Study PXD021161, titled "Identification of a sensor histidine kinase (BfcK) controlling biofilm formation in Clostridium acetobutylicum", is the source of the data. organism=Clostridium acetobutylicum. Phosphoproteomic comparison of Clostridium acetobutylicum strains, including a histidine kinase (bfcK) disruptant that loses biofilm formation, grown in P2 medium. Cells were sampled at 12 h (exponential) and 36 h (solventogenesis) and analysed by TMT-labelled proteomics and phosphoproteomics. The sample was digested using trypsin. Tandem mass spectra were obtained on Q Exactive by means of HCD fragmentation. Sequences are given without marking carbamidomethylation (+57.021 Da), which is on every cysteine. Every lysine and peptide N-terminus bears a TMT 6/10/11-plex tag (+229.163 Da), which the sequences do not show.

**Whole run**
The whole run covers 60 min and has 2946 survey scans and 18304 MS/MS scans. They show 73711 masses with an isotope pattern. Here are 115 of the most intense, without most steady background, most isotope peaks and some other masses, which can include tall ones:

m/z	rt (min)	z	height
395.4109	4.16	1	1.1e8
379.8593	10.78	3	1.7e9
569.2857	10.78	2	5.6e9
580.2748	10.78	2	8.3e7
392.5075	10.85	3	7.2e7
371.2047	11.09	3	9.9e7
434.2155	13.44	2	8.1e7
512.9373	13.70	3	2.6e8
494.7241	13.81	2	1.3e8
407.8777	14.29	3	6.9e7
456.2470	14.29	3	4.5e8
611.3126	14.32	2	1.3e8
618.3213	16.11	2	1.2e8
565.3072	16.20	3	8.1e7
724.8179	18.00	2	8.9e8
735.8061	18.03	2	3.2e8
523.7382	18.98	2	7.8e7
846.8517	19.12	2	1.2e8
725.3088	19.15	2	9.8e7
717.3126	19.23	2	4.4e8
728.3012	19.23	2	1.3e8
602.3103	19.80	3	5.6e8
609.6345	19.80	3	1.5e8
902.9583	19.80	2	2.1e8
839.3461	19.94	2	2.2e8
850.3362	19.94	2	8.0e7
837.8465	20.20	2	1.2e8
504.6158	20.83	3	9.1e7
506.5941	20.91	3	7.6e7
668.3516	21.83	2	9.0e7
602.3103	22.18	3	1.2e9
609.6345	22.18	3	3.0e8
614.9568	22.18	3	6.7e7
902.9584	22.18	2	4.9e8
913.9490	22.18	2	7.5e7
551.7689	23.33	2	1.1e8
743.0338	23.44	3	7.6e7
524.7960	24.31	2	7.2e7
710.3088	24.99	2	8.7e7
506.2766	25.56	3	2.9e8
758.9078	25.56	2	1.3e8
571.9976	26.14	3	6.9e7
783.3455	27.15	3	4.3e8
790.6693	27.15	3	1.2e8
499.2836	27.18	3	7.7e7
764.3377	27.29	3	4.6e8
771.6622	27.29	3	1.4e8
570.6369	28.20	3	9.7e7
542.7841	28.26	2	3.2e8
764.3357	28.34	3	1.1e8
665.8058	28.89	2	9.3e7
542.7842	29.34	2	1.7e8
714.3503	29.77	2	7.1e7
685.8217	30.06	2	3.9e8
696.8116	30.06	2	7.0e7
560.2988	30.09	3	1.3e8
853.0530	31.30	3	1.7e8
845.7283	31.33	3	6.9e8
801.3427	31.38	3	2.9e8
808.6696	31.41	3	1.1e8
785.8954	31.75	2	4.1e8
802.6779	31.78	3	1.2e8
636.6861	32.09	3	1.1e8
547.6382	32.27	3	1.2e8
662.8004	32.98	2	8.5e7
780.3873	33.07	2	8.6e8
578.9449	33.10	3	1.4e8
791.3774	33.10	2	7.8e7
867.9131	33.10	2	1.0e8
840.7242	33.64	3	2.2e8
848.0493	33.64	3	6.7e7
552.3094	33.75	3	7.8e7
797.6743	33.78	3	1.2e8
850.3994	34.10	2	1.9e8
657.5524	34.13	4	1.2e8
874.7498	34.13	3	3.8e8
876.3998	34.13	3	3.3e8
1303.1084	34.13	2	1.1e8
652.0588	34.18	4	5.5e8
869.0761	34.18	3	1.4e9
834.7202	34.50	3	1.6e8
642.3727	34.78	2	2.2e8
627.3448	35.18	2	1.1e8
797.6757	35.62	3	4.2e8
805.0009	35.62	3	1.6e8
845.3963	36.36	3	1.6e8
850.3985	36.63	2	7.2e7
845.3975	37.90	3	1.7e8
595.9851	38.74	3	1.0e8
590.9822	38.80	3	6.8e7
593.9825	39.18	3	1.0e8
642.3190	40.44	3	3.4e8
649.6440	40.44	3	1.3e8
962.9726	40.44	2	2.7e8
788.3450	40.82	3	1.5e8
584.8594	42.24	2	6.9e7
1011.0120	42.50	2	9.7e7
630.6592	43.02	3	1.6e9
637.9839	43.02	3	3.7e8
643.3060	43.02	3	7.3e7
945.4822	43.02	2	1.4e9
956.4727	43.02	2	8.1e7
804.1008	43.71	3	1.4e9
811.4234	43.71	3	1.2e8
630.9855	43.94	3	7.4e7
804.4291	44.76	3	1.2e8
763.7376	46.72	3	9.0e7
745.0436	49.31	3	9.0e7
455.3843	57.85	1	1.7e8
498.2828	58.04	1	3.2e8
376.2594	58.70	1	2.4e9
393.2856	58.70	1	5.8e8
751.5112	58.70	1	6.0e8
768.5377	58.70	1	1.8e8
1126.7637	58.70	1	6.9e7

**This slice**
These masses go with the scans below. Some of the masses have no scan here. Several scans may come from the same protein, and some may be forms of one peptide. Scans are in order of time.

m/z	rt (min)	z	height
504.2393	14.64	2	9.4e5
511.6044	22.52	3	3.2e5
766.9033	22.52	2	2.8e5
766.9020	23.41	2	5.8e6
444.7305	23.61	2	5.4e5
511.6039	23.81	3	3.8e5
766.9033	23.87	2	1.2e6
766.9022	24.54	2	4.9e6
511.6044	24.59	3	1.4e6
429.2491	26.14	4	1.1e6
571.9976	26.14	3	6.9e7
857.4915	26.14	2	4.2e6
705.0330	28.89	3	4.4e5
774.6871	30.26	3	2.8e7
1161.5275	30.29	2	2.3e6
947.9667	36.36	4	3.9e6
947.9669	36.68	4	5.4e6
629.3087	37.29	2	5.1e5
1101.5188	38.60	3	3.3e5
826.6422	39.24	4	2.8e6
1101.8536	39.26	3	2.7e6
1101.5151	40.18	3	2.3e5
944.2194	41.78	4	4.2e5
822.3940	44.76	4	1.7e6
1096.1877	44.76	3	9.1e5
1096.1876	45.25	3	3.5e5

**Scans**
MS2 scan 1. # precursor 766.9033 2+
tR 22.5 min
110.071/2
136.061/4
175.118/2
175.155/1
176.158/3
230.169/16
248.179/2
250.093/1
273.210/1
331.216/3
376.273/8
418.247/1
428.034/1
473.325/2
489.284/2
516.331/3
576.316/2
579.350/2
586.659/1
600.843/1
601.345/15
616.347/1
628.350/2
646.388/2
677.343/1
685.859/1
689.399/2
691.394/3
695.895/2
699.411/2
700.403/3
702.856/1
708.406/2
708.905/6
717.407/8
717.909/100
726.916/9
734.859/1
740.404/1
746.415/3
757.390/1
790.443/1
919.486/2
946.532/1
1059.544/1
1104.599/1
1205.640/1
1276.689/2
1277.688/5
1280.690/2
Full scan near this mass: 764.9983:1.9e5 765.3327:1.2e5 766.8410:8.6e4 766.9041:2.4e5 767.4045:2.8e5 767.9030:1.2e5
First choice: TSASITEAS(ph)K (prob. 99%)
Assignments: 376.27 is y1 | 331.22 is b1 | 418.25 is b2 | 489.28 is b3 | 576.32 is b4 | 689.40 is b5 | 790.44 is b6 | 919.49 is b7 | 516.33 is y3-H3PO4 | 746.42 is y5-H3PO4 | 946.53 is y7-H3PO4 | 1104.60 is y9-H3PO4 | 1059.54 is b9-H3PO4 | 717.91 is prec-H3PO4++ | 230.17 is whole tag

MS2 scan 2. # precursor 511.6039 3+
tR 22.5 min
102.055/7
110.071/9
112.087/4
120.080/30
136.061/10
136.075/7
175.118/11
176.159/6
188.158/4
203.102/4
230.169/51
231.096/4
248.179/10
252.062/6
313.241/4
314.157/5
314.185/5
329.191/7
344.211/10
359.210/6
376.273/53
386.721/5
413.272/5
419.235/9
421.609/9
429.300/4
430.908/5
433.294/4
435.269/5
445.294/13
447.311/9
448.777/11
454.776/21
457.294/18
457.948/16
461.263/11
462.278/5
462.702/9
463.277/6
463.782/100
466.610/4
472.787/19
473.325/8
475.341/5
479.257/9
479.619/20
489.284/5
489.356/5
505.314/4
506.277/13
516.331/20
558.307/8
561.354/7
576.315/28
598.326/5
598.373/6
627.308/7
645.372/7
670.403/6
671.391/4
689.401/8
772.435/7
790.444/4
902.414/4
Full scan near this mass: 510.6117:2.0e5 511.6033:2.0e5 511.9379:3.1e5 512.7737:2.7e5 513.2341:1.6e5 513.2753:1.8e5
Same neutral mass as scan 1, in a different charge state and at about the same time. Shared peaks include scan 1's b3, b4, b5, b6 and y1.
First choice: TSASITEAS(ph)K (prob. 99%)
Assignments: 376.27 is y1 | 489.28 is b3 | 576.32 is b4 | 689.40 is b5 | 790.44 is b6 | 445.29 is y2-H3PO4 | 516.33 is y3-H3PO4 | 645.37 is y4-H3PO4 | 558.31 is b4-H2O | 671.39 is b5-H2O | 772.44 is b6-H2O | 102.06 is imm(E) | 230.17 is whole tag

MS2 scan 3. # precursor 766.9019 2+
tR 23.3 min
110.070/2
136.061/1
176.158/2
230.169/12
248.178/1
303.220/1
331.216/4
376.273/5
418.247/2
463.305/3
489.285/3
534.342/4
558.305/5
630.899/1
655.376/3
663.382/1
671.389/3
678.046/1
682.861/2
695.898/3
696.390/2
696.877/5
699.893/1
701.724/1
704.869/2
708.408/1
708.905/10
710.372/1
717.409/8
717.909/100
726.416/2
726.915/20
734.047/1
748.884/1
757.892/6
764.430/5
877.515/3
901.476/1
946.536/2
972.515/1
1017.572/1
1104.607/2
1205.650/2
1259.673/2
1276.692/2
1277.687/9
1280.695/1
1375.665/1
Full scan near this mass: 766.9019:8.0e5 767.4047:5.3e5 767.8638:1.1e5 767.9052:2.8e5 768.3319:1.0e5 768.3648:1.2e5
The same precursor as scan 1. A modification may sit on another residue here, which would move the fragments between the two sites. The peaks in common include scan 1's b1, b2, b3 and y1.
First choice: TSAS(ph)ITEASK (prob. 99%)
Assignments: 376.27 is y1 | 463.31 is y2 | 534.34 is y3 | 663.38 is y4 | 764.43 is y5 | 877.52 is y6 | 331.22 is b1 | 418.25 is b2 | 489.29 is b3 | 946.54 is y7-H3PO4 | 1017.57 is y8-H3PO4 | 1104.61 is y9-H3PO4 | 558.31 is b4-H3PO4 | 671.39 is b5-H3PO4 | 901.48 is b7-H3PO4 | 972.52 is b8-H3PO4 | 303.22 is a1 | 717.91 is prec-H3PO4++ | 757.89 is prec-H2O++ | 230.17 is whole tag

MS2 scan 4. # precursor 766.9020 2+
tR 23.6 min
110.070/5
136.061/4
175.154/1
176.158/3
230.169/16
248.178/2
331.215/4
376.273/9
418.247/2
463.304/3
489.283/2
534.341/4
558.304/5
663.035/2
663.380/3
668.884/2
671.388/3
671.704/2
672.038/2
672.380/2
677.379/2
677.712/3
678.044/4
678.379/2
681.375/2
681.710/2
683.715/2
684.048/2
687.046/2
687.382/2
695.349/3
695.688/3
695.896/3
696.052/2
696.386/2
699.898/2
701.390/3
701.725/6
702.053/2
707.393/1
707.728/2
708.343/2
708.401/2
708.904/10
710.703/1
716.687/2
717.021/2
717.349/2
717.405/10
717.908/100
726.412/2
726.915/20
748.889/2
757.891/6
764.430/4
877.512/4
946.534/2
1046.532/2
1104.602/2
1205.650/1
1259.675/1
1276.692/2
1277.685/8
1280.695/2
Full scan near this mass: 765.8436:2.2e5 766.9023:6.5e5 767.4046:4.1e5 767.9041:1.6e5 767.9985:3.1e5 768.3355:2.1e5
Same precursor as scan 3 and at about the same time. Shared peaks include that scan's b2, b3, y1, y2, y3, y4, y5 and y6.
First choice: TSAS(ph)ITEASK (prob. 99%)
Assignments: 376.27 is y1 | 463.30 is y2 | 534.34 is y3 | 663.38 is y4 | 764.43 is y5 | 877.51 is y6 | 331.22 is b1 | 418.25 is b2 | 489.28 is b3 | 946.53 is y7-H3PO4 | 1104.60 is y9-H3PO4 | 558.30 is b4-H3PO4 | 671.39 is b5-H3PO4 | 717.91 is prec-H3PO4++ | 757.89 is prec-H2O++ | 230.17 is whole tag

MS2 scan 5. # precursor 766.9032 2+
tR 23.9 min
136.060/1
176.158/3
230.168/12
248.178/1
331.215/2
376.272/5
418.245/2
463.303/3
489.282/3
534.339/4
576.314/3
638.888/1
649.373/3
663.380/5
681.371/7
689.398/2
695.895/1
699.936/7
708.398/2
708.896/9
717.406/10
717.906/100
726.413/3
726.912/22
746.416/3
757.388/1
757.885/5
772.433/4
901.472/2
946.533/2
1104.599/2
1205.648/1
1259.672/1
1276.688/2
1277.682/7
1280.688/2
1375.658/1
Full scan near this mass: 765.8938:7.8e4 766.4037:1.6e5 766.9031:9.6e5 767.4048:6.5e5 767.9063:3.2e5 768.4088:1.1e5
Same precursor as scan 1. A modification may sit on another residue here, which would move the fragments between the two sites. Shared peaks include scan 1's b1, b2, b3, b4, b5 and y1.
First choice: TSASIT(ph)EASK (prob. 99%)
Assignments: 376.27 is y1 | 463.30 is y2 | 534.34 is y3 | 663.38 is y4 | 331.22 is b1 | 418.25 is b2 | 489.28 is b3 | 576.31 is b4 | 689.40 is b5 | 746.42 is y5-H3PO4 | 946.53 is y7-H3PO4 | 1104.60 is y9-H3PO4 | 772.43 is b6-H3PO4 | 901.47 is b7-H3PO4 | 717.91 is prec-H3PO4++ | 757.89 is prec-H2O++ | 230.17 is whole tag

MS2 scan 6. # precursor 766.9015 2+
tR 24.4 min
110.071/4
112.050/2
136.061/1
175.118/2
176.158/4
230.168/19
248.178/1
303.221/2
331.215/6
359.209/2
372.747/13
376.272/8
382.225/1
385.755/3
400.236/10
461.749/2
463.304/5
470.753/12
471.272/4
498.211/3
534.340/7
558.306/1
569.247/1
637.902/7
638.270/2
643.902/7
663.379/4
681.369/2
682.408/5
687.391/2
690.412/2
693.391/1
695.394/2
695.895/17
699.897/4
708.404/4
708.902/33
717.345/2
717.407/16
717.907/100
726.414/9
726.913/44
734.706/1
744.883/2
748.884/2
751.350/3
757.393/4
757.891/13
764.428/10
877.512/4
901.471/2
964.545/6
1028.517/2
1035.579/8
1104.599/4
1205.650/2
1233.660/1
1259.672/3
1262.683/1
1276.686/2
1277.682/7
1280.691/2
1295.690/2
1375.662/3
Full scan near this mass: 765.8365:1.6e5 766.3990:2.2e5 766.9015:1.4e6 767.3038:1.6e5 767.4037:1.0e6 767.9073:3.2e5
The same precursor as scan 3. A modification may sit on another residue here, which would move the fragments between the two sites. Recurring here: that scan's b1, y1, y2, y3, y4, y5 and y6.
First choice: TS(ph)ASITEASK (prob. 99%)
Assignments: 376.27 is y1 | 463.30 is y2 | 534.34 is y3 | 663.38 is y4 | 764.43 is y5 | 877.51 is y6 | 964.55 is y7 | 1035.58 is y8 | 331.22 is b1 | 498.21 is b2 | 569.25 is b3 | 1104.60 is y9-H3PO4 | 400.24 is b2-H3PO4 | 471.27 is b3-H3PO4 | 558.31 is b4-H3PO4 | 638.27 is b4-H2O | 751.35 is b5-H2O | 901.47 is b7-H3PO4 | 303.22 is a1 | 717.91 is prec-H3PO4++ | 757.89 is prec-H2O++ | 230.17 is whole tag

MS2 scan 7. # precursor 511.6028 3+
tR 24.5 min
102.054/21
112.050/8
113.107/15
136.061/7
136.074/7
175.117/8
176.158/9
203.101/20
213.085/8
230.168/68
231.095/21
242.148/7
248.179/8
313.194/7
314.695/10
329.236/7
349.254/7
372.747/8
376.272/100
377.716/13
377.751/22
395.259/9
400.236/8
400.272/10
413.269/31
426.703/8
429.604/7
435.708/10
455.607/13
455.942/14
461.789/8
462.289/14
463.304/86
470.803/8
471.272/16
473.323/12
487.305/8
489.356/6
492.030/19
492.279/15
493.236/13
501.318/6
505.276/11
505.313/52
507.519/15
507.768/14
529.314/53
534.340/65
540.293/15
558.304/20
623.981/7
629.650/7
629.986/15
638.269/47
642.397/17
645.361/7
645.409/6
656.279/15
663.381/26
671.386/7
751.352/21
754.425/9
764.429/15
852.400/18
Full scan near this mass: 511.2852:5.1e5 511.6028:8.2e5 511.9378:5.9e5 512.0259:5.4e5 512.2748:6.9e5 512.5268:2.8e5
The same neutral mass as scan 6, at another charge and at about the same time. The peaks in common include that scan's y1, y2, y3, y4 and y5.
First choice: TS(ph)ASITEASK (prob. 55%); alternatively T(ph)SASITEASK (prob. 45%)
Assignments, taking the likeliest candidate: 376.27 is y1 | 463.30 is y2 | 534.34 is y3 | 663.38 is y4 | 764.43 is y5 | 656.28 is b4 | 400.24 is b2-H3PO4 | 471.27 is b3-H3PO4 | 558.30 is b4-H3PO4 | 638.27 is b4-H2O | 671.39 is b5-H3PO4 | 751.35 is b5-H2O | 852.40 is b6-H2O | 102.05 is imm(E) | 230.17 is whole tag

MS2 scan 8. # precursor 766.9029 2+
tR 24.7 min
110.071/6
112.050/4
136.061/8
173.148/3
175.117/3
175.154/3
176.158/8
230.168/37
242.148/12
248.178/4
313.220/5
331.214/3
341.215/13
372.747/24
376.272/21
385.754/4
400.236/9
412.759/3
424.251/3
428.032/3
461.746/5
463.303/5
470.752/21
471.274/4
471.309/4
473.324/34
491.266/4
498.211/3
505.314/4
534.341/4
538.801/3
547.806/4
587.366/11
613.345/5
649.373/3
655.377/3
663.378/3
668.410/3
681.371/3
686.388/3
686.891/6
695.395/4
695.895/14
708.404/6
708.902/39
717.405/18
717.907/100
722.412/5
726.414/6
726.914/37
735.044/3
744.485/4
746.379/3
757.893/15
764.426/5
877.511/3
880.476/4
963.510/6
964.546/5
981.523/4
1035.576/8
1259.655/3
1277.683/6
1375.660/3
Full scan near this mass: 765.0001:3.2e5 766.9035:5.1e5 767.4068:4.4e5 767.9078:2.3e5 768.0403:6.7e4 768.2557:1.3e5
Same precursor as scan 5. A modification may sit on another residue here, which would move the fragments between the two sites. Shared peaks include scan 5's b1, y1, y2, y3 and y4.
First choice: TS(ph)ASITEASK (prob. 95%)
Assignments: 376.27 is y1 | 463.30 is y2 | 534.34 is y3 | 663.38 is y4 | 764.43 is y5 | 877.51 is y6 | 964.55 is y7 | 1035.58 is y8 | 331.21 is b1 | 498.21 is b2 | 400.24 is b2-H3PO4 | 471.27 is b3-H3PO4 | 717.91 is prec-H3PO4++ | 757.89 is prec-H2O++ | 230.17 is whole tag

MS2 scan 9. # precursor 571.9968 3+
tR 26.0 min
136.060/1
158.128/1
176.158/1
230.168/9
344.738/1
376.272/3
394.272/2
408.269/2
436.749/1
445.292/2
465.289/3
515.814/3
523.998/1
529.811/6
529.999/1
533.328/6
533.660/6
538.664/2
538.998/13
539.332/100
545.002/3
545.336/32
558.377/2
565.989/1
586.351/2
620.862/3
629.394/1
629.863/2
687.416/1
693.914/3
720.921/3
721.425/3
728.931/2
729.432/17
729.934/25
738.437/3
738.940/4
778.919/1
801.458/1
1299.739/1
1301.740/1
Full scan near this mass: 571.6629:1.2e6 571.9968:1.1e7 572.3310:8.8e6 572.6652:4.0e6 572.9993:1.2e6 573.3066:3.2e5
First choice: EKVNELS(ph)K (prob. 99%)
Assignments: 376.27 is y1 | 408.27 is b3++ | 465.29 is b4++ | 529.81 is b5++ | 586.35 is b6++ | 445.29 is y2-H3PO4 | 558.38 is y3-H3PO4 | 687.42 is y4-H3PO4 | 801.46 is y5-H3PO4 | 629.39 is y7-H3PO4++ | 620.86 is b7-H3PO4++ | 539.33 is prec-H3PO4+++ | 565.99 is prec-H2O+++ | 230.17 is whole tag

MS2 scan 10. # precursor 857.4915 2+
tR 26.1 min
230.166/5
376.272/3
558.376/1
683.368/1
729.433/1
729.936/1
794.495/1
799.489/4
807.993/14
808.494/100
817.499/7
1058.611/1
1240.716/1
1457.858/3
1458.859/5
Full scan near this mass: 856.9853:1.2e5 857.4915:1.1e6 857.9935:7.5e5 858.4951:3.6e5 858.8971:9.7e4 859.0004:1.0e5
First choice: EKVNELS(ph)K (prob. 90%)
Assignments: 376.27 is y1 | 1058.61 is b5 | 558.38 is y3-H3PO4 | 1240.72 is b7-H3PO4 | 808.49 is prec-H3PO4++

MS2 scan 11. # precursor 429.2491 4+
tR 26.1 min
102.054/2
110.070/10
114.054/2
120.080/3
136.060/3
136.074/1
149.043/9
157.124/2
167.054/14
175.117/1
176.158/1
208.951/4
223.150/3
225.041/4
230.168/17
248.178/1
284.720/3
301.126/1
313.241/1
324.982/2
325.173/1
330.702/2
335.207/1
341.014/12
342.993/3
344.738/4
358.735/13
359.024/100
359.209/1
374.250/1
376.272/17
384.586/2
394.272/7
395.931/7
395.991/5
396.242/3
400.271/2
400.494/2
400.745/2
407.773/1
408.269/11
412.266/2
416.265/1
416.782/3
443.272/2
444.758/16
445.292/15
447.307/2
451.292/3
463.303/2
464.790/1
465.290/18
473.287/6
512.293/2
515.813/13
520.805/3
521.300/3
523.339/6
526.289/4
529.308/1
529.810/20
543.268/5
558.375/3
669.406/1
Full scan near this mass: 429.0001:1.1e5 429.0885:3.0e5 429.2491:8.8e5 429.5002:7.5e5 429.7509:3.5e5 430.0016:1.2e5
The same neutral mass as scan 9, at another charge and at about the same time. The peaks in common include that scan's b3++, b4++, b5++ and y1.
First choice: EKVNELS(ph)K (prob. 99%)
Assignments: 376.27 is y1 | 543.27 is y2 | 359.21 is b1 | 358.74 is b2++ | 408.27 is b3++ | 465.29 is b4++ | 529.81 is b5++ | 445.29 is y2-H3PO4 | 223.15 is y2-H3PO4++ | 558.38 is y3-H3PO4 | 520.81 is b5-H2O++ | 521.30 is b5-NH3++ | 102.05 is imm(E) | 230.17 is whole tag

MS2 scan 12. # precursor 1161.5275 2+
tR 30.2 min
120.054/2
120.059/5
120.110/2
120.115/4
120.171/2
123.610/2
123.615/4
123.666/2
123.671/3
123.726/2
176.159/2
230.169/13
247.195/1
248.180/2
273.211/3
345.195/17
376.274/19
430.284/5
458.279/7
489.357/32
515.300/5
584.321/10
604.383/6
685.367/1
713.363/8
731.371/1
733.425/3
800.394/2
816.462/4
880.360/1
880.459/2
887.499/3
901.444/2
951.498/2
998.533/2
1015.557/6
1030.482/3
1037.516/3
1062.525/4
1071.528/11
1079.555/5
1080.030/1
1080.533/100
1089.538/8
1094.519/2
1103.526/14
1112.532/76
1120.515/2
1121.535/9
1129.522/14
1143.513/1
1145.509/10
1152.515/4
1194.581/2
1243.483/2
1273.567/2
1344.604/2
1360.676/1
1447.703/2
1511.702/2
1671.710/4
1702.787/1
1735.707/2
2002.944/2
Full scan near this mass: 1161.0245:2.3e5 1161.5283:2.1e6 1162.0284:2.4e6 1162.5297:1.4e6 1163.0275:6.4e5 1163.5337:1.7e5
First choice: DIGS(ph)ESTEDQAM(ox)EDIK (prob. 90%); alternatively DIGSES(ph)TEDQAM(ox)EDIK (prob. 5%)
Assignments, taking the likeliest candidate: 376.27 is y1 | 489.36 is y2 | 604.38 is y3 | 733.43 is y4 | 880.46 is y5 | 951.50 is y6 | 1079.56 is y7 | 1194.58 is y8 | 1511.70 is y11 | 345.20 is b1 | 458.28 is b2 | 515.30 is b3 | 1243.48 is b9 | 816.46 is y5-CH4SO | 887.50 is y6-CH4SO | 1015.56 is y7-CH4SO | 1062.53 is y7-NH3 | 1360.68 is y10-CH4SO | 1447.70 is y11-CH4SO | 584.32 is b4-H3PO4 | 713.36 is b5-H3PO4 | 800.39 is b6-H3PO4 | 880.36 is b6-H2O | 901.44 is b7-H3PO4 | 1030.48 is b8-H3PO4 | 1145.51 is b9-H3PO4 | 1273.57 is b10-H3PO4 | 1344.60 is b11-H3PO4 | 1735.71 is b14-H3PO4 | 430.28 is a2 | 1112.53 is prec-H3PO4++ | 1129.52 is prec-CH4SO++ | 1152.52 is prec-H2O++ | 230.17 is whole tag

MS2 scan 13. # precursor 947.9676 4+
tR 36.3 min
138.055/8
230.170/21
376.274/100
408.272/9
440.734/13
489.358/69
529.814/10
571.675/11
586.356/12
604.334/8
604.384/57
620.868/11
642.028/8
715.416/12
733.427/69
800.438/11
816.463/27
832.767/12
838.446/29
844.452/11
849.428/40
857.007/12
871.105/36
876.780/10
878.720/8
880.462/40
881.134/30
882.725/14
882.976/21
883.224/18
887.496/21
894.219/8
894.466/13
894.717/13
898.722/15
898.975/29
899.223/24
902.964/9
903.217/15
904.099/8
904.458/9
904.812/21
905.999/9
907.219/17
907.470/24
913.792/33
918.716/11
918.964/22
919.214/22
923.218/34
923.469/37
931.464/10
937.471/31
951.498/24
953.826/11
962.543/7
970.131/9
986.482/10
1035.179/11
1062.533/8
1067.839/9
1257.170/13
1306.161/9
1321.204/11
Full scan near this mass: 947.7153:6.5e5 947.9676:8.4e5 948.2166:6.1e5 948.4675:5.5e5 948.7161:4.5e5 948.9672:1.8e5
First choice: EKVNELS(ph)KDIGS(ph)ESTEDQAM(ox)EDIK as its M+1 isotope (prob. 40%); alternatively EKVNELS(ph)KDIGSES(ph)TEDQAM(ox)EDIK as its M+1 isotope (prob. 35%); alternatively EKVNELS(ph)KDIGSEST(ph)EDQAM(ox)EDIK as its M+1 isotope (prob. 25%)
Assignments, taking the likeliest candidate: 376.27 is y1 | 489.36 is y2 | 604.38 is y3 | 733.43 is y4 | 880.46 is y5 | 440.73 is y5++ | 951.50 is y6 | 408.27 is b3++ | 529.81 is b5++ | 586.36 is b6++ | 906.00 is b9++ | 604.33 is b9+++ | 962.54 is b10++ | 642.03 is b10+++ | 970.13 is b19+++ | 715.42 is y4-H2O | 816.46 is y5-CH4SO | 887.50 is y6-CH4SO | 1062.53 is y7-NH3 | 620.87 is b7-H3PO4++ | 857.01 is b9-H3PO4++ | 1306.16 is b17-H3PO4++ | 923.22 is prec-H3PO4++++ | 230.17 is whole tag | 923.47 is prec-H3PO4++++ 13C

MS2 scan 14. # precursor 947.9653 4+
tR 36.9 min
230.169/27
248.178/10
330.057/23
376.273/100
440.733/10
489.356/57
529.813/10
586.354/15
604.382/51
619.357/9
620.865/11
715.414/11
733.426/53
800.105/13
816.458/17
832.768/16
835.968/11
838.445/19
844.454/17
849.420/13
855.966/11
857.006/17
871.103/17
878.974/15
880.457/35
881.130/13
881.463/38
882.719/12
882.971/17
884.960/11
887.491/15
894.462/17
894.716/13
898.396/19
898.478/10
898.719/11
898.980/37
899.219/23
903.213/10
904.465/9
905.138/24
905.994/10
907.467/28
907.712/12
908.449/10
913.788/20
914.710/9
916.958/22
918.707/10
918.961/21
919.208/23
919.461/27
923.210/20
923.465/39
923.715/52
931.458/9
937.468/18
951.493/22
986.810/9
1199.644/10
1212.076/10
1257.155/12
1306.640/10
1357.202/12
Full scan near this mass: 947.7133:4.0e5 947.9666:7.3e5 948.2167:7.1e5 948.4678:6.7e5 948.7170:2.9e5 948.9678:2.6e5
First choice: EKVNELS(ph)KDIGS(ph)ESTEDQAM(ox)EDIK as its M+1 isotope (prob. 35%); alternatively EKVNELS(ph)KDIGSES(ph)TEDQAM(ox)EDIK as its M+1 isotope (prob. 30%); alternatively EKVNELS(ph)KDIGSEST(ph)EDQAM(ox)EDIK as its M+1 isotope (prob. 20%)
Assignments, taking the likeliest candidate: 376.27 is y1 | 489.36 is y2 | 604.38 is y3 | 733.43 is y4 | 880.46 is y5 | 440.73 is y5++ | 951.49 is y6 | 529.81 is b5++ | 586.35 is b6++ | 905.99 is b9++ | 715.41 is y4-H2O | 816.46 is y5-CH4SO | 887.49 is y6-CH4SO | 620.87 is b7-H3PO4++ | 857.01 is b9-H3PO4++ | 923.21 is prec-H3PO4++++ | 230.17 is whole tag | 881.46 is y5 13C | 923.47 is prec-H3PO4++++ 13C | 923.72 is prec-H3PO4++++ 13C2

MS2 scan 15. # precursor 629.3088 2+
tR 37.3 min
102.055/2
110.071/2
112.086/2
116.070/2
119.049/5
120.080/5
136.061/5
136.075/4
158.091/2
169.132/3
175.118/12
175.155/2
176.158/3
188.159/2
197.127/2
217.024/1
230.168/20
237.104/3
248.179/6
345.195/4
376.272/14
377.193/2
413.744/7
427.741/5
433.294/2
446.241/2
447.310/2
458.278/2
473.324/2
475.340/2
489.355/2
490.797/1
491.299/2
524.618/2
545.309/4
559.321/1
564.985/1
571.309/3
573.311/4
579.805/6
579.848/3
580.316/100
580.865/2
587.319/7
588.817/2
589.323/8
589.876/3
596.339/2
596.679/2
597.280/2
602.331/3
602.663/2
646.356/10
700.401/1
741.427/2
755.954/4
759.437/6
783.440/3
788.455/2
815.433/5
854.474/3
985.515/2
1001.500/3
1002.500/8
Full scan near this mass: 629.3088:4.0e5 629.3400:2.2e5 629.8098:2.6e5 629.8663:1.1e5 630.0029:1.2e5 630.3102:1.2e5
First choice: DLELT(ph)AMR (prob. 95%)
Assignments: 175.12 is y1 | 377.19 is y3 | 345.20 is b1 | 458.28 is b2 | 587.32 is b3 | 700.40 is b4 | 158.09 is y1-NH3 | 573.31 is y5-H3PO4 | 815.43 is y7-H3PO4 | 783.44 is b5-H3PO4 | 854.47 is b6-H3PO4 | 985.52 is b7-H3PO4 | 559.32 is a3 | 580.32 is prec-H3PO4++ | 102.06 is imm(E) | 112.09 is imm(R-NH3) | 230.17 is whole tag

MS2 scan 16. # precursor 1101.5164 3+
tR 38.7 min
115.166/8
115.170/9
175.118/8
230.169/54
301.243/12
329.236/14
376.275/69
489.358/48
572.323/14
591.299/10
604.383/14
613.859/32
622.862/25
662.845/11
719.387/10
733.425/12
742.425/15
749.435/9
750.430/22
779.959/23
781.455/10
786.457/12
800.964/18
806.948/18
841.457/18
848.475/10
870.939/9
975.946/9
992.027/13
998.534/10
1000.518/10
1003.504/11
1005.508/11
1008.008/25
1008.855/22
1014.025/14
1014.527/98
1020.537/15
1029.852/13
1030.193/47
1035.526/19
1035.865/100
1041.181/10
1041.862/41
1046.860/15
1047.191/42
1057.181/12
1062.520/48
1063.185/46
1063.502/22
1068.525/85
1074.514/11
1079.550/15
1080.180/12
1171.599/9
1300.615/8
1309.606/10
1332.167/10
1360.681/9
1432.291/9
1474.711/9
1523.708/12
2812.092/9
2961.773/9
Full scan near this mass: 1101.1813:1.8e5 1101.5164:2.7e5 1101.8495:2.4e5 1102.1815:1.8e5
First choice: VNELS(ph)KDIGSEST(ph)EDQAM(ox)EDIK as its M+1 isotope (prob. 50%); alternatively VNELS(ph)KDIGSES(ph)TEDQAM(ox)EDIK as its M+1 isotope (prob. 45%)
Assignments, taking the likeliest candidate: 376.28 is y1 | 489.36 is y2 | 604.38 is y3 | 733.43 is y4 | 1079.55 is y7 | 329.24 is b1 | 572.32 is b3 | 662.85 is b7++ | 719.39 is b8++ | 1062.52 is y7-NH3 | 613.86 is b7-H3PO4++ | 742.43 is b10-H3PO4++ | 806.95 is b11-H3PO4++ | 301.24 is a1 | 1068.53 is prec-H3PO4+++ | 230.17 is whole tag

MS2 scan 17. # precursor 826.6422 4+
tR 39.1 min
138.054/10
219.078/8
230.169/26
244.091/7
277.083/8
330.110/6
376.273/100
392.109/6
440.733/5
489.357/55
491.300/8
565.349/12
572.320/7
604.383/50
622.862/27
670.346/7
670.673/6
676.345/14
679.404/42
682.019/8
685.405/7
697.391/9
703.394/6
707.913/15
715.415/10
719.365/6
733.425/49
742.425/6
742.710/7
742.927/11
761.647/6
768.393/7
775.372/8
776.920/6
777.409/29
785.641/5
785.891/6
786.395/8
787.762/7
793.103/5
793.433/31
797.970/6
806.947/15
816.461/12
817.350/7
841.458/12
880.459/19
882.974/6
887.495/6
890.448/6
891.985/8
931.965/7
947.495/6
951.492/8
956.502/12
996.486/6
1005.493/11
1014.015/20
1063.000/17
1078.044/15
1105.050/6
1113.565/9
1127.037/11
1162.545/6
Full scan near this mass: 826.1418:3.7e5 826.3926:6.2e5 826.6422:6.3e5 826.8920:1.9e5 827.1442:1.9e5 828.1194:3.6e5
First choice: VNELSKDIGS(ph)ES(ph)TEDQAM(ox)EDIK as its M+2 isotope (prob. 80%); alternatively VNELSKDIGS(ph)EST(ph)EDQAM(ox)EDIK as its M+2 isotope (prob. 15%)
Assignments, taking the likeliest candidate: 376.27 is y1 | 489.36 is y2 | 604.38 is y3 | 733.43 is y4 | 880.46 is y5 | 440.73 is y5++ | 951.49 is y6 | 572.32 is b3 | 685.41 is b4 | 565.35 is b6++ | 622.86 is b7++ | 679.40 is b8++ | 707.91 is b9++ | 715.42 is y4-H2O | 816.46 is y5-CH4SO | 887.50 is y6-CH4SO | 742.43 is b10-H3PO4++ | 806.95 is b11-H3PO4++ | 890.45 is b12-H3PO4++ | 1005.49 is b14-H3PO4++ | 1063.00 is b15-H3PO4++ | 1127.04 is b16-H3PO4++ | 1162.55 is b17-H3PO4++ | 219.08 is internal AM(ox) | 244.09 is internal NE | 277.08 is internal M(ox)E | 392.11 is internal M(ox)ED | 230.17 is whole tag | 742.93 is b10-H3PO4++ 13C

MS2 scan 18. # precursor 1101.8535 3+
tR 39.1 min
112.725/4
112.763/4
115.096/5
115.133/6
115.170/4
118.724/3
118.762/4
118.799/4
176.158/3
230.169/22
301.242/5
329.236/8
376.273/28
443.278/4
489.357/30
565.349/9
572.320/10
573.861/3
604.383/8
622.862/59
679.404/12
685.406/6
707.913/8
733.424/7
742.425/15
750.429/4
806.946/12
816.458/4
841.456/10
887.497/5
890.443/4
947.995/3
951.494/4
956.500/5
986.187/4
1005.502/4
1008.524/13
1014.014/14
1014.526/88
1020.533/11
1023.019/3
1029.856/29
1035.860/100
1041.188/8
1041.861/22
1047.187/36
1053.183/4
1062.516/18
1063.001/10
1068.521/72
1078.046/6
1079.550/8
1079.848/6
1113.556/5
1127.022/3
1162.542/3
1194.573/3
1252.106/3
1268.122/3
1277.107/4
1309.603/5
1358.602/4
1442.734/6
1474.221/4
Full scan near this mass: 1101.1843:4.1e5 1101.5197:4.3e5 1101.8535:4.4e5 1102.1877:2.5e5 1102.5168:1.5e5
First choice: VNELSKDIGS(ph)ES(ph)TEDQAM(ox)EDIK as its M+2 isotope (prob. 90%); alternatively VNELSKDIGS(ph)EST(ph)EDQAM(ox)EDIK as its M+2 isotope (prob. 5%)
Assignments, taking the likeliest candidate: 376.27 is y1 | 489.36 is y2 | 604.38 is y3 | 733.42 is y4 | 951.49 is y6 | 1079.55 is y7 | 1194.57 is y8 | 329.24 is b1 | 443.28 is b2 | 572.32 is b3 | 685.41 is b4 | 565.35 is b6++ | 622.86 is b7++ | 679.40 is b8++ | 707.91 is b9++ | 816.46 is y5-CH4SO | 887.50 is y6-CH4SO | 742.43 is b10-H3PO4++ | 806.95 is b11-H3PO4++ | 890.44 is b12-H3PO4++ | 1063.00 is b15-H3PO4++ | 1127.02 is b16-H3PO4++ | 1162.54 is b17-H3PO4++ | 301.24 is a1 | 1068.52 is prec-H3PO4+++ | 1079.85 is prec-CH4SO+++ | 230.17 is whole tag

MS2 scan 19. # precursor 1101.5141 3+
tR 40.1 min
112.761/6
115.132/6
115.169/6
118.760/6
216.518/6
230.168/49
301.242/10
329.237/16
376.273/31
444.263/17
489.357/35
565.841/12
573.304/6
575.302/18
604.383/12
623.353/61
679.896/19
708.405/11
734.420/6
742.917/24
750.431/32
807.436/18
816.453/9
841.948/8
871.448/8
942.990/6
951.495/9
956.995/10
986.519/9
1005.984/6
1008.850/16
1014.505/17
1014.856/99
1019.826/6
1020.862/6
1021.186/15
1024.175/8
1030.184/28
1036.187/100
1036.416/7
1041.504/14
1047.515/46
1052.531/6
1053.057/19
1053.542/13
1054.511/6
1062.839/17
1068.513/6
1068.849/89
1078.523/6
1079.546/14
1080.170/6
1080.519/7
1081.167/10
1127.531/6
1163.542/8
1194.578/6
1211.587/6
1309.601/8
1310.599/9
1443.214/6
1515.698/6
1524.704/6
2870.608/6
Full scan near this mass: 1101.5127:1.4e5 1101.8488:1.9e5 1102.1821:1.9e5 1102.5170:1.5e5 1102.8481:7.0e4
Against scan 12, the neutral mass is about 980.48 Da heavier. Recurring here: scan 12's y1, y2, y3, y6, y7 and y8.
First choice: VN(deam)ELSKDIGS(ph)ES(ph)TEDQAM(ox)EDIK (prob. 80%)
Assignments: 376.27 is y1 | 489.36 is y2 | 604.38 is y3 | 951.50 is y6 | 1079.55 is y7 | 1194.58 is y8 | 329.24 is b1 | 444.26 is b2 | 573.30 is b3 | 565.84 is b6++ | 623.35 is b7++ | 679.90 is b8++ | 708.41 is b9++ | 742.92 is b10-H3PO4++ | 807.44 is b11-H3PO4++ | 1005.98 is b14-H3PO4++ | 1127.53 is b16-H3PO4++ | 301.24 is a1 | 1068.85 is prec-H3PO4+++ | 1080.17 is prec-CH4SO+++ | 230.17 is whole tag

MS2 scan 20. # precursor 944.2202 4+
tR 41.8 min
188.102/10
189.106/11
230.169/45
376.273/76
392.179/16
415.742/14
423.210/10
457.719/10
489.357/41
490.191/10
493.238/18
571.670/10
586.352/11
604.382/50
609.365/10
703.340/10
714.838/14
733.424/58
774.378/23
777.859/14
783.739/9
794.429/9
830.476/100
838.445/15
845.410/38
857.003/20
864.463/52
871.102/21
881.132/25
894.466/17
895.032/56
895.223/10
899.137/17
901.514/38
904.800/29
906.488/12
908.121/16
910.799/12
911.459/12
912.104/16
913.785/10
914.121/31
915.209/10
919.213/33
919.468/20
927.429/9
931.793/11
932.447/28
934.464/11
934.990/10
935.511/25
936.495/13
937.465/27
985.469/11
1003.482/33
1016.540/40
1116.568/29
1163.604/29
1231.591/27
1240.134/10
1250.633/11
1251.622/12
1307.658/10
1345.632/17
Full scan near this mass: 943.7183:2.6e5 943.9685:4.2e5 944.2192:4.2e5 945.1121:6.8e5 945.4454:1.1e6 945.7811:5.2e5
First choice: EKVNELS(ph)KDIGS(ph)ESTEDQAMEDIK as its M+2 isotope (prob. 35%); alternatively EKVNELS(ph)KDIGSES(ph)TEDQAMEDIK as its M+2 isotope (prob. 30%); alternatively EKVNELS(ph)KDIGSEST(ph)EDQAMEDIK as its M+2 isotope (prob. 20%)
Assignments, taking the likeliest candidate: 376.27 is y1 | 489.36 is y2 | 604.38 is y3 | 733.42 is y4 | 864.46 is y5 | 586.35 is b6++ | 932.45 is y15-H3PO4++ | 857.00 is b9-H3PO4++ | 919.21 is prec-H3PO4++++ | 230.17 is whole tag | 919.47 is prec-H3PO4++++ 13C

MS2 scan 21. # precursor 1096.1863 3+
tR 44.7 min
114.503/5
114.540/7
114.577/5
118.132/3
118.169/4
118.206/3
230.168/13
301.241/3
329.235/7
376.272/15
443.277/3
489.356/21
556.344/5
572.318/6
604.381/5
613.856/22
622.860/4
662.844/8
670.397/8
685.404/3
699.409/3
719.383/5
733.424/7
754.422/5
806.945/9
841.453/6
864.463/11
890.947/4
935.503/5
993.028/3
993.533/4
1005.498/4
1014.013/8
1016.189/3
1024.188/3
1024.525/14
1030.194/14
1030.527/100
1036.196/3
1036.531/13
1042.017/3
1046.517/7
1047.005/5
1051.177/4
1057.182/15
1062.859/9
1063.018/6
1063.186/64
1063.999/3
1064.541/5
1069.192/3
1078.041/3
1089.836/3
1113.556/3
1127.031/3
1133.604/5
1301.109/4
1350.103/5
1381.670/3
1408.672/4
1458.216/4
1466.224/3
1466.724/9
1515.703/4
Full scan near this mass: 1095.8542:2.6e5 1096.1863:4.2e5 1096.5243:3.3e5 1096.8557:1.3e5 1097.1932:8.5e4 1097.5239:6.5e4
First choice: VNELS(ph)KDIGSES(ph)TEDQAMEDIK as its M+1 isotope (prob. 85%); alternatively VNELS(ph)KDIGSEST(ph)EDQAMEDIK as its M+1 isotope (prob. 10%); alternatively VNELS(ph)KDIGS(ph)ESTEDQAMEDIK as its M+1 isotope (prob. 5%)
Assignments, taking the likeliest candidate: 376.27 is y1 | 489.36 is y2 | 604.38 is y3 | 733.42 is y4 | 864.46 is y5 | 935.50 is y6 | 1408.67 is y10 | 329.24 is b1 | 443.28 is b2 | 572.32 is b3 | 685.40 is b4 | 662.84 is b7++ | 719.38 is b8++ | 754.42 is b5-H3PO4 | 556.34 is b6-H3PO4++ | 613.86 is b7-H3PO4++ | 670.40 is b8-H3PO4++ | 806.95 is b11-H3PO4++ | 1127.03 is b16-H3PO4++ | 1350.10 is b20-H3PO4++ | 301.24 is a1 | 1063.19 is prec-H3PO4+++ | 1089.84 is prec-H2O+++ | 230.17 is whole tag

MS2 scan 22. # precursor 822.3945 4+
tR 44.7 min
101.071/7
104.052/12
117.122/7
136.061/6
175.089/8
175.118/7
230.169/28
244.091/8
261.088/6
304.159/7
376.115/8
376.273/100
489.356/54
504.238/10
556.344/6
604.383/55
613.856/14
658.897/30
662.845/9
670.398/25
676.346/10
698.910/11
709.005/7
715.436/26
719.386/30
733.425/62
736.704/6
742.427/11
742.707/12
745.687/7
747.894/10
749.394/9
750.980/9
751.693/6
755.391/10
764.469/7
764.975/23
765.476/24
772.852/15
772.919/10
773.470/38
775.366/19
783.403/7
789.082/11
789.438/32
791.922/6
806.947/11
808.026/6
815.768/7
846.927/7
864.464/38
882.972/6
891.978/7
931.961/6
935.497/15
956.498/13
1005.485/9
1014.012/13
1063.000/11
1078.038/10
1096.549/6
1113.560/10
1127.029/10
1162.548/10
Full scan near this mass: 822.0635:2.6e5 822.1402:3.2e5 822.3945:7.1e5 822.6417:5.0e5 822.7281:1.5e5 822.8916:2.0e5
First choice: VNELS(ph)KDIGSES(ph)TEDQAMEDIK as its M+1 isotope (prob. 55%); alternatively VNELS(ph)KDIGSEST(ph)EDQAMEDIK as its M+1 isotope (prob. 35%); alternatively VNELS(ph)KDIGS(ph)ESTEDQAMEDIK as its M+1 isotope (prob. 5%)
Assignments, taking the likeliest candidate: 376.27 is y1 | 489.36 is y2 | 604.38 is y3 | 733.43 is y4 | 864.46 is y5 | 935.50 is y6 | 662.85 is b7++ | 719.39 is b8++ | 747.89 is b9++ | 556.34 is b6-H3PO4++ | 613.86 is b7-H3PO4++ | 670.40 is b8-H3PO4++ | 698.91 is b9-H3PO4++ | 742.43 is b10-H3PO4++ | 806.95 is b11-H3PO4++ | 846.93 is b11-H2O++ | 1005.49 is b14-H3PO4++ | 1063.00 is b15-H3PO4++ | 1127.03 is b16-H3PO4++ | 1162.55 is b17-H3PO4++ | 244.09 is internal NE | 261.09 is internal ME | 376.12 is internal MED | 101.07 is imm(Q) | 104.05 is imm(M) | 230.17 is whole tag

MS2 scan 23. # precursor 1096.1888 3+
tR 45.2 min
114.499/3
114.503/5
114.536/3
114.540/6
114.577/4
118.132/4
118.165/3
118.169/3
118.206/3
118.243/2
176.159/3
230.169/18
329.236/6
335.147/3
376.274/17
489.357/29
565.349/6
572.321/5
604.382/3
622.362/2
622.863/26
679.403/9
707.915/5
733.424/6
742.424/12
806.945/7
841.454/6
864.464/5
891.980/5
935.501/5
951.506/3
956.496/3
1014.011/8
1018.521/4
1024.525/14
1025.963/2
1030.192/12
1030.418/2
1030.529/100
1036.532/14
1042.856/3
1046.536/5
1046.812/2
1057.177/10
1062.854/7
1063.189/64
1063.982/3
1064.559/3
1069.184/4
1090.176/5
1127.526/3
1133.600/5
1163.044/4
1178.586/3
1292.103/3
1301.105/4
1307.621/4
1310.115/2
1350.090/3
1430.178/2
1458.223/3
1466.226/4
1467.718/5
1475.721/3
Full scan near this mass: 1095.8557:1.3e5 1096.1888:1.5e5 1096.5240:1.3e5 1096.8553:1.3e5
First choice: VNELSKDIGS(ph)ES(ph)TEDQAMEDIK as its M+1 isotope (prob. 60%); alternatively VNELSKDIGS(ph)EST(ph)EDQAMEDIK as its M+1 isotope (prob. 35%)
Assignments, taking the likeliest candidate: 376.27 is y1 | 489.36 is y2 | 604.38 is y3 | 733.42 is y4 | 864.46 is y5 | 935.50 is y6 | 1178.59 is y8 | 1307.62 is y9 | 329.24 is b1 | 572.32 is b3 | 565.35 is b6++ | 622.86 is b7++ | 679.40 is b8++ | 707.92 is b9++ | 1046.54 is y7-NH3 | 742.42 is b10-H3PO4++ | 806.95 is b11-H3PO4++ | 1350.09 is b20-H3PO4++ | 1063.19 is prec-H3PO4+++ | 1090.18 is prec-NH3+++ | 230.17 is whole tag

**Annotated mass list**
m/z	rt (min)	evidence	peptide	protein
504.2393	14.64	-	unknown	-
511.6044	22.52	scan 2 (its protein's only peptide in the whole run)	TSASITEAS(ph)K	Protein shares with cyclomaltodextrin glucanotransferase C-terminal domain (Q97GX5) (rests on one peptide)
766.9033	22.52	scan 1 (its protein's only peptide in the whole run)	TSASITEAS(ph)K	Protein shares with cyclomaltodextrin glucanotransferase C-terminal domain (Q97GX5) (rests on one peptide)
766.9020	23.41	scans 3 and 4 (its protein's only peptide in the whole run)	TSAS(ph)ITEASK	Protein shares with cyclomaltodextrin glucanotransferase C-terminal domain (Q97GX5) (rests on one peptide)
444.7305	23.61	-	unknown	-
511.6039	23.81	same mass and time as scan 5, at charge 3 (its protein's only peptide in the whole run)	TSASIT(ph)EASK	Protein shares with cyclomaltodextrin glucanotransferase C-terminal domain (Q97GX5) (rests on one peptide)
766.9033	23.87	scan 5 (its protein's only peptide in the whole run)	TSASIT(ph)EASK	Protein shares with cyclomaltodextrin glucanotransferase C-terminal domain (Q97GX5) (rests on one peptide)
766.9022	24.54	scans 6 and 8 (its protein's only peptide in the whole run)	TS(ph)ASITEASK	Protein shares with cyclomaltodextrin glucanotransferase C-terminal domain (Q97GX5) (rests on one peptide)
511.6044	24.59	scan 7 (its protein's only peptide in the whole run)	TS(ph)ASITEASK (site uncertain)	Protein shares with cyclomaltodextrin glucanotransferase C-terminal domain (Q97GX5) (rests on one peptide)
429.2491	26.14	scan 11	EKVNELS(ph)K	CSN1S1 of Bos taurus, a contaminant
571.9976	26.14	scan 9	EKVNELS(ph)K	CSN1S1 of Bos taurus, a contaminant
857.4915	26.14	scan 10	EKVNELS(ph)K	CSN1S1 of Bos taurus, a contaminant
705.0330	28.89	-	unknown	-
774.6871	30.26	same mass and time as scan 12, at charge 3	DIGS(ph)ESTEDQAM(ox)EDIK (site uncertain)	CSN1S1 of Bos taurus, a contaminant
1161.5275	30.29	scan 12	DIGS(ph)ESTEDQAM(ox)EDIK (site uncertain)	CSN1S1 of Bos taurus, a contaminant
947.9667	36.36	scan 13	EKVNELS(ph)KDIGS(ph)ESTEDQAM(ox)EDIK as its M+1 isotope (site uncertain)	CSN1S1 of Bos taurus, a contaminant
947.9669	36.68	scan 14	EKVNELS(ph)KDIGS(ph)ESTEDQAM(ox)EDIK as its M+1 isotope (site uncertain)	CSN1S1 of Bos taurus, a contaminant
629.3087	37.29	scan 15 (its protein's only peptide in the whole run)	DLELT(ph)AMR	murF (rests on one peptide)
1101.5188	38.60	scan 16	VNELS(ph)KDIGSEST(ph)EDQAM(ox)EDIK as its M+1 isotope (site uncertain)	CSN1S1 of Bos taurus, a contaminant
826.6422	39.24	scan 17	VNELSKDIGS(ph)ES(ph)TEDQAM(ox)EDIK as its M+2 isotope (site uncertain)	CSN1S1 of Bos taurus, a contaminant
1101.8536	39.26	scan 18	VNELSKDIGS(ph)ES(ph)TEDQAM(ox)EDIK as its M+2 isotope (site uncertain)	CSN1S1 of Bos taurus, a contaminant
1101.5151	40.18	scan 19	VN(deam)ELSKDIGS(ph)ES(ph)TEDQAM(ox)EDIK (uncertain)	CSN1S1 of Bos taurus, a contaminant, if the peptide is right
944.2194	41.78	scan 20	EKVNELS(ph)KDIGS(ph)ESTEDQAMEDIK as its M+2 isotope (site uncertain)	CSN1S1 of Bos taurus, a contaminant
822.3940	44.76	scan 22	VNELS(ph)KDIGSES(ph)TEDQAMEDIK as its M+1 isotope (site uncertain)	CSN1S1 of Bos taurus, a contaminant
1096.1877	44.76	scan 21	VNELS(ph)KDIGSES(ph)TEDQAMEDIK as its M+1 isotope (site uncertain)	CSN1S1 of Bos taurus, a contaminant
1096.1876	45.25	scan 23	VNELSKDIGS(ph)ES(ph)TEDQAMEDIK as its M+1 isotope (site uncertain)	CSN1S1 of Bos taurus, a contaminant

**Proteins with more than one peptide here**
- Scans 9, 10, 11, 12, 13, 14, 16, 17, 18, 20, 21, 22 and 23: 4 peptides of Alpha-S1-casein (CSN1S1, P02662, Bos taurus), a common contaminant. These scans cover residues 50-73 of its 214 residues. Scan 19 may belong here too.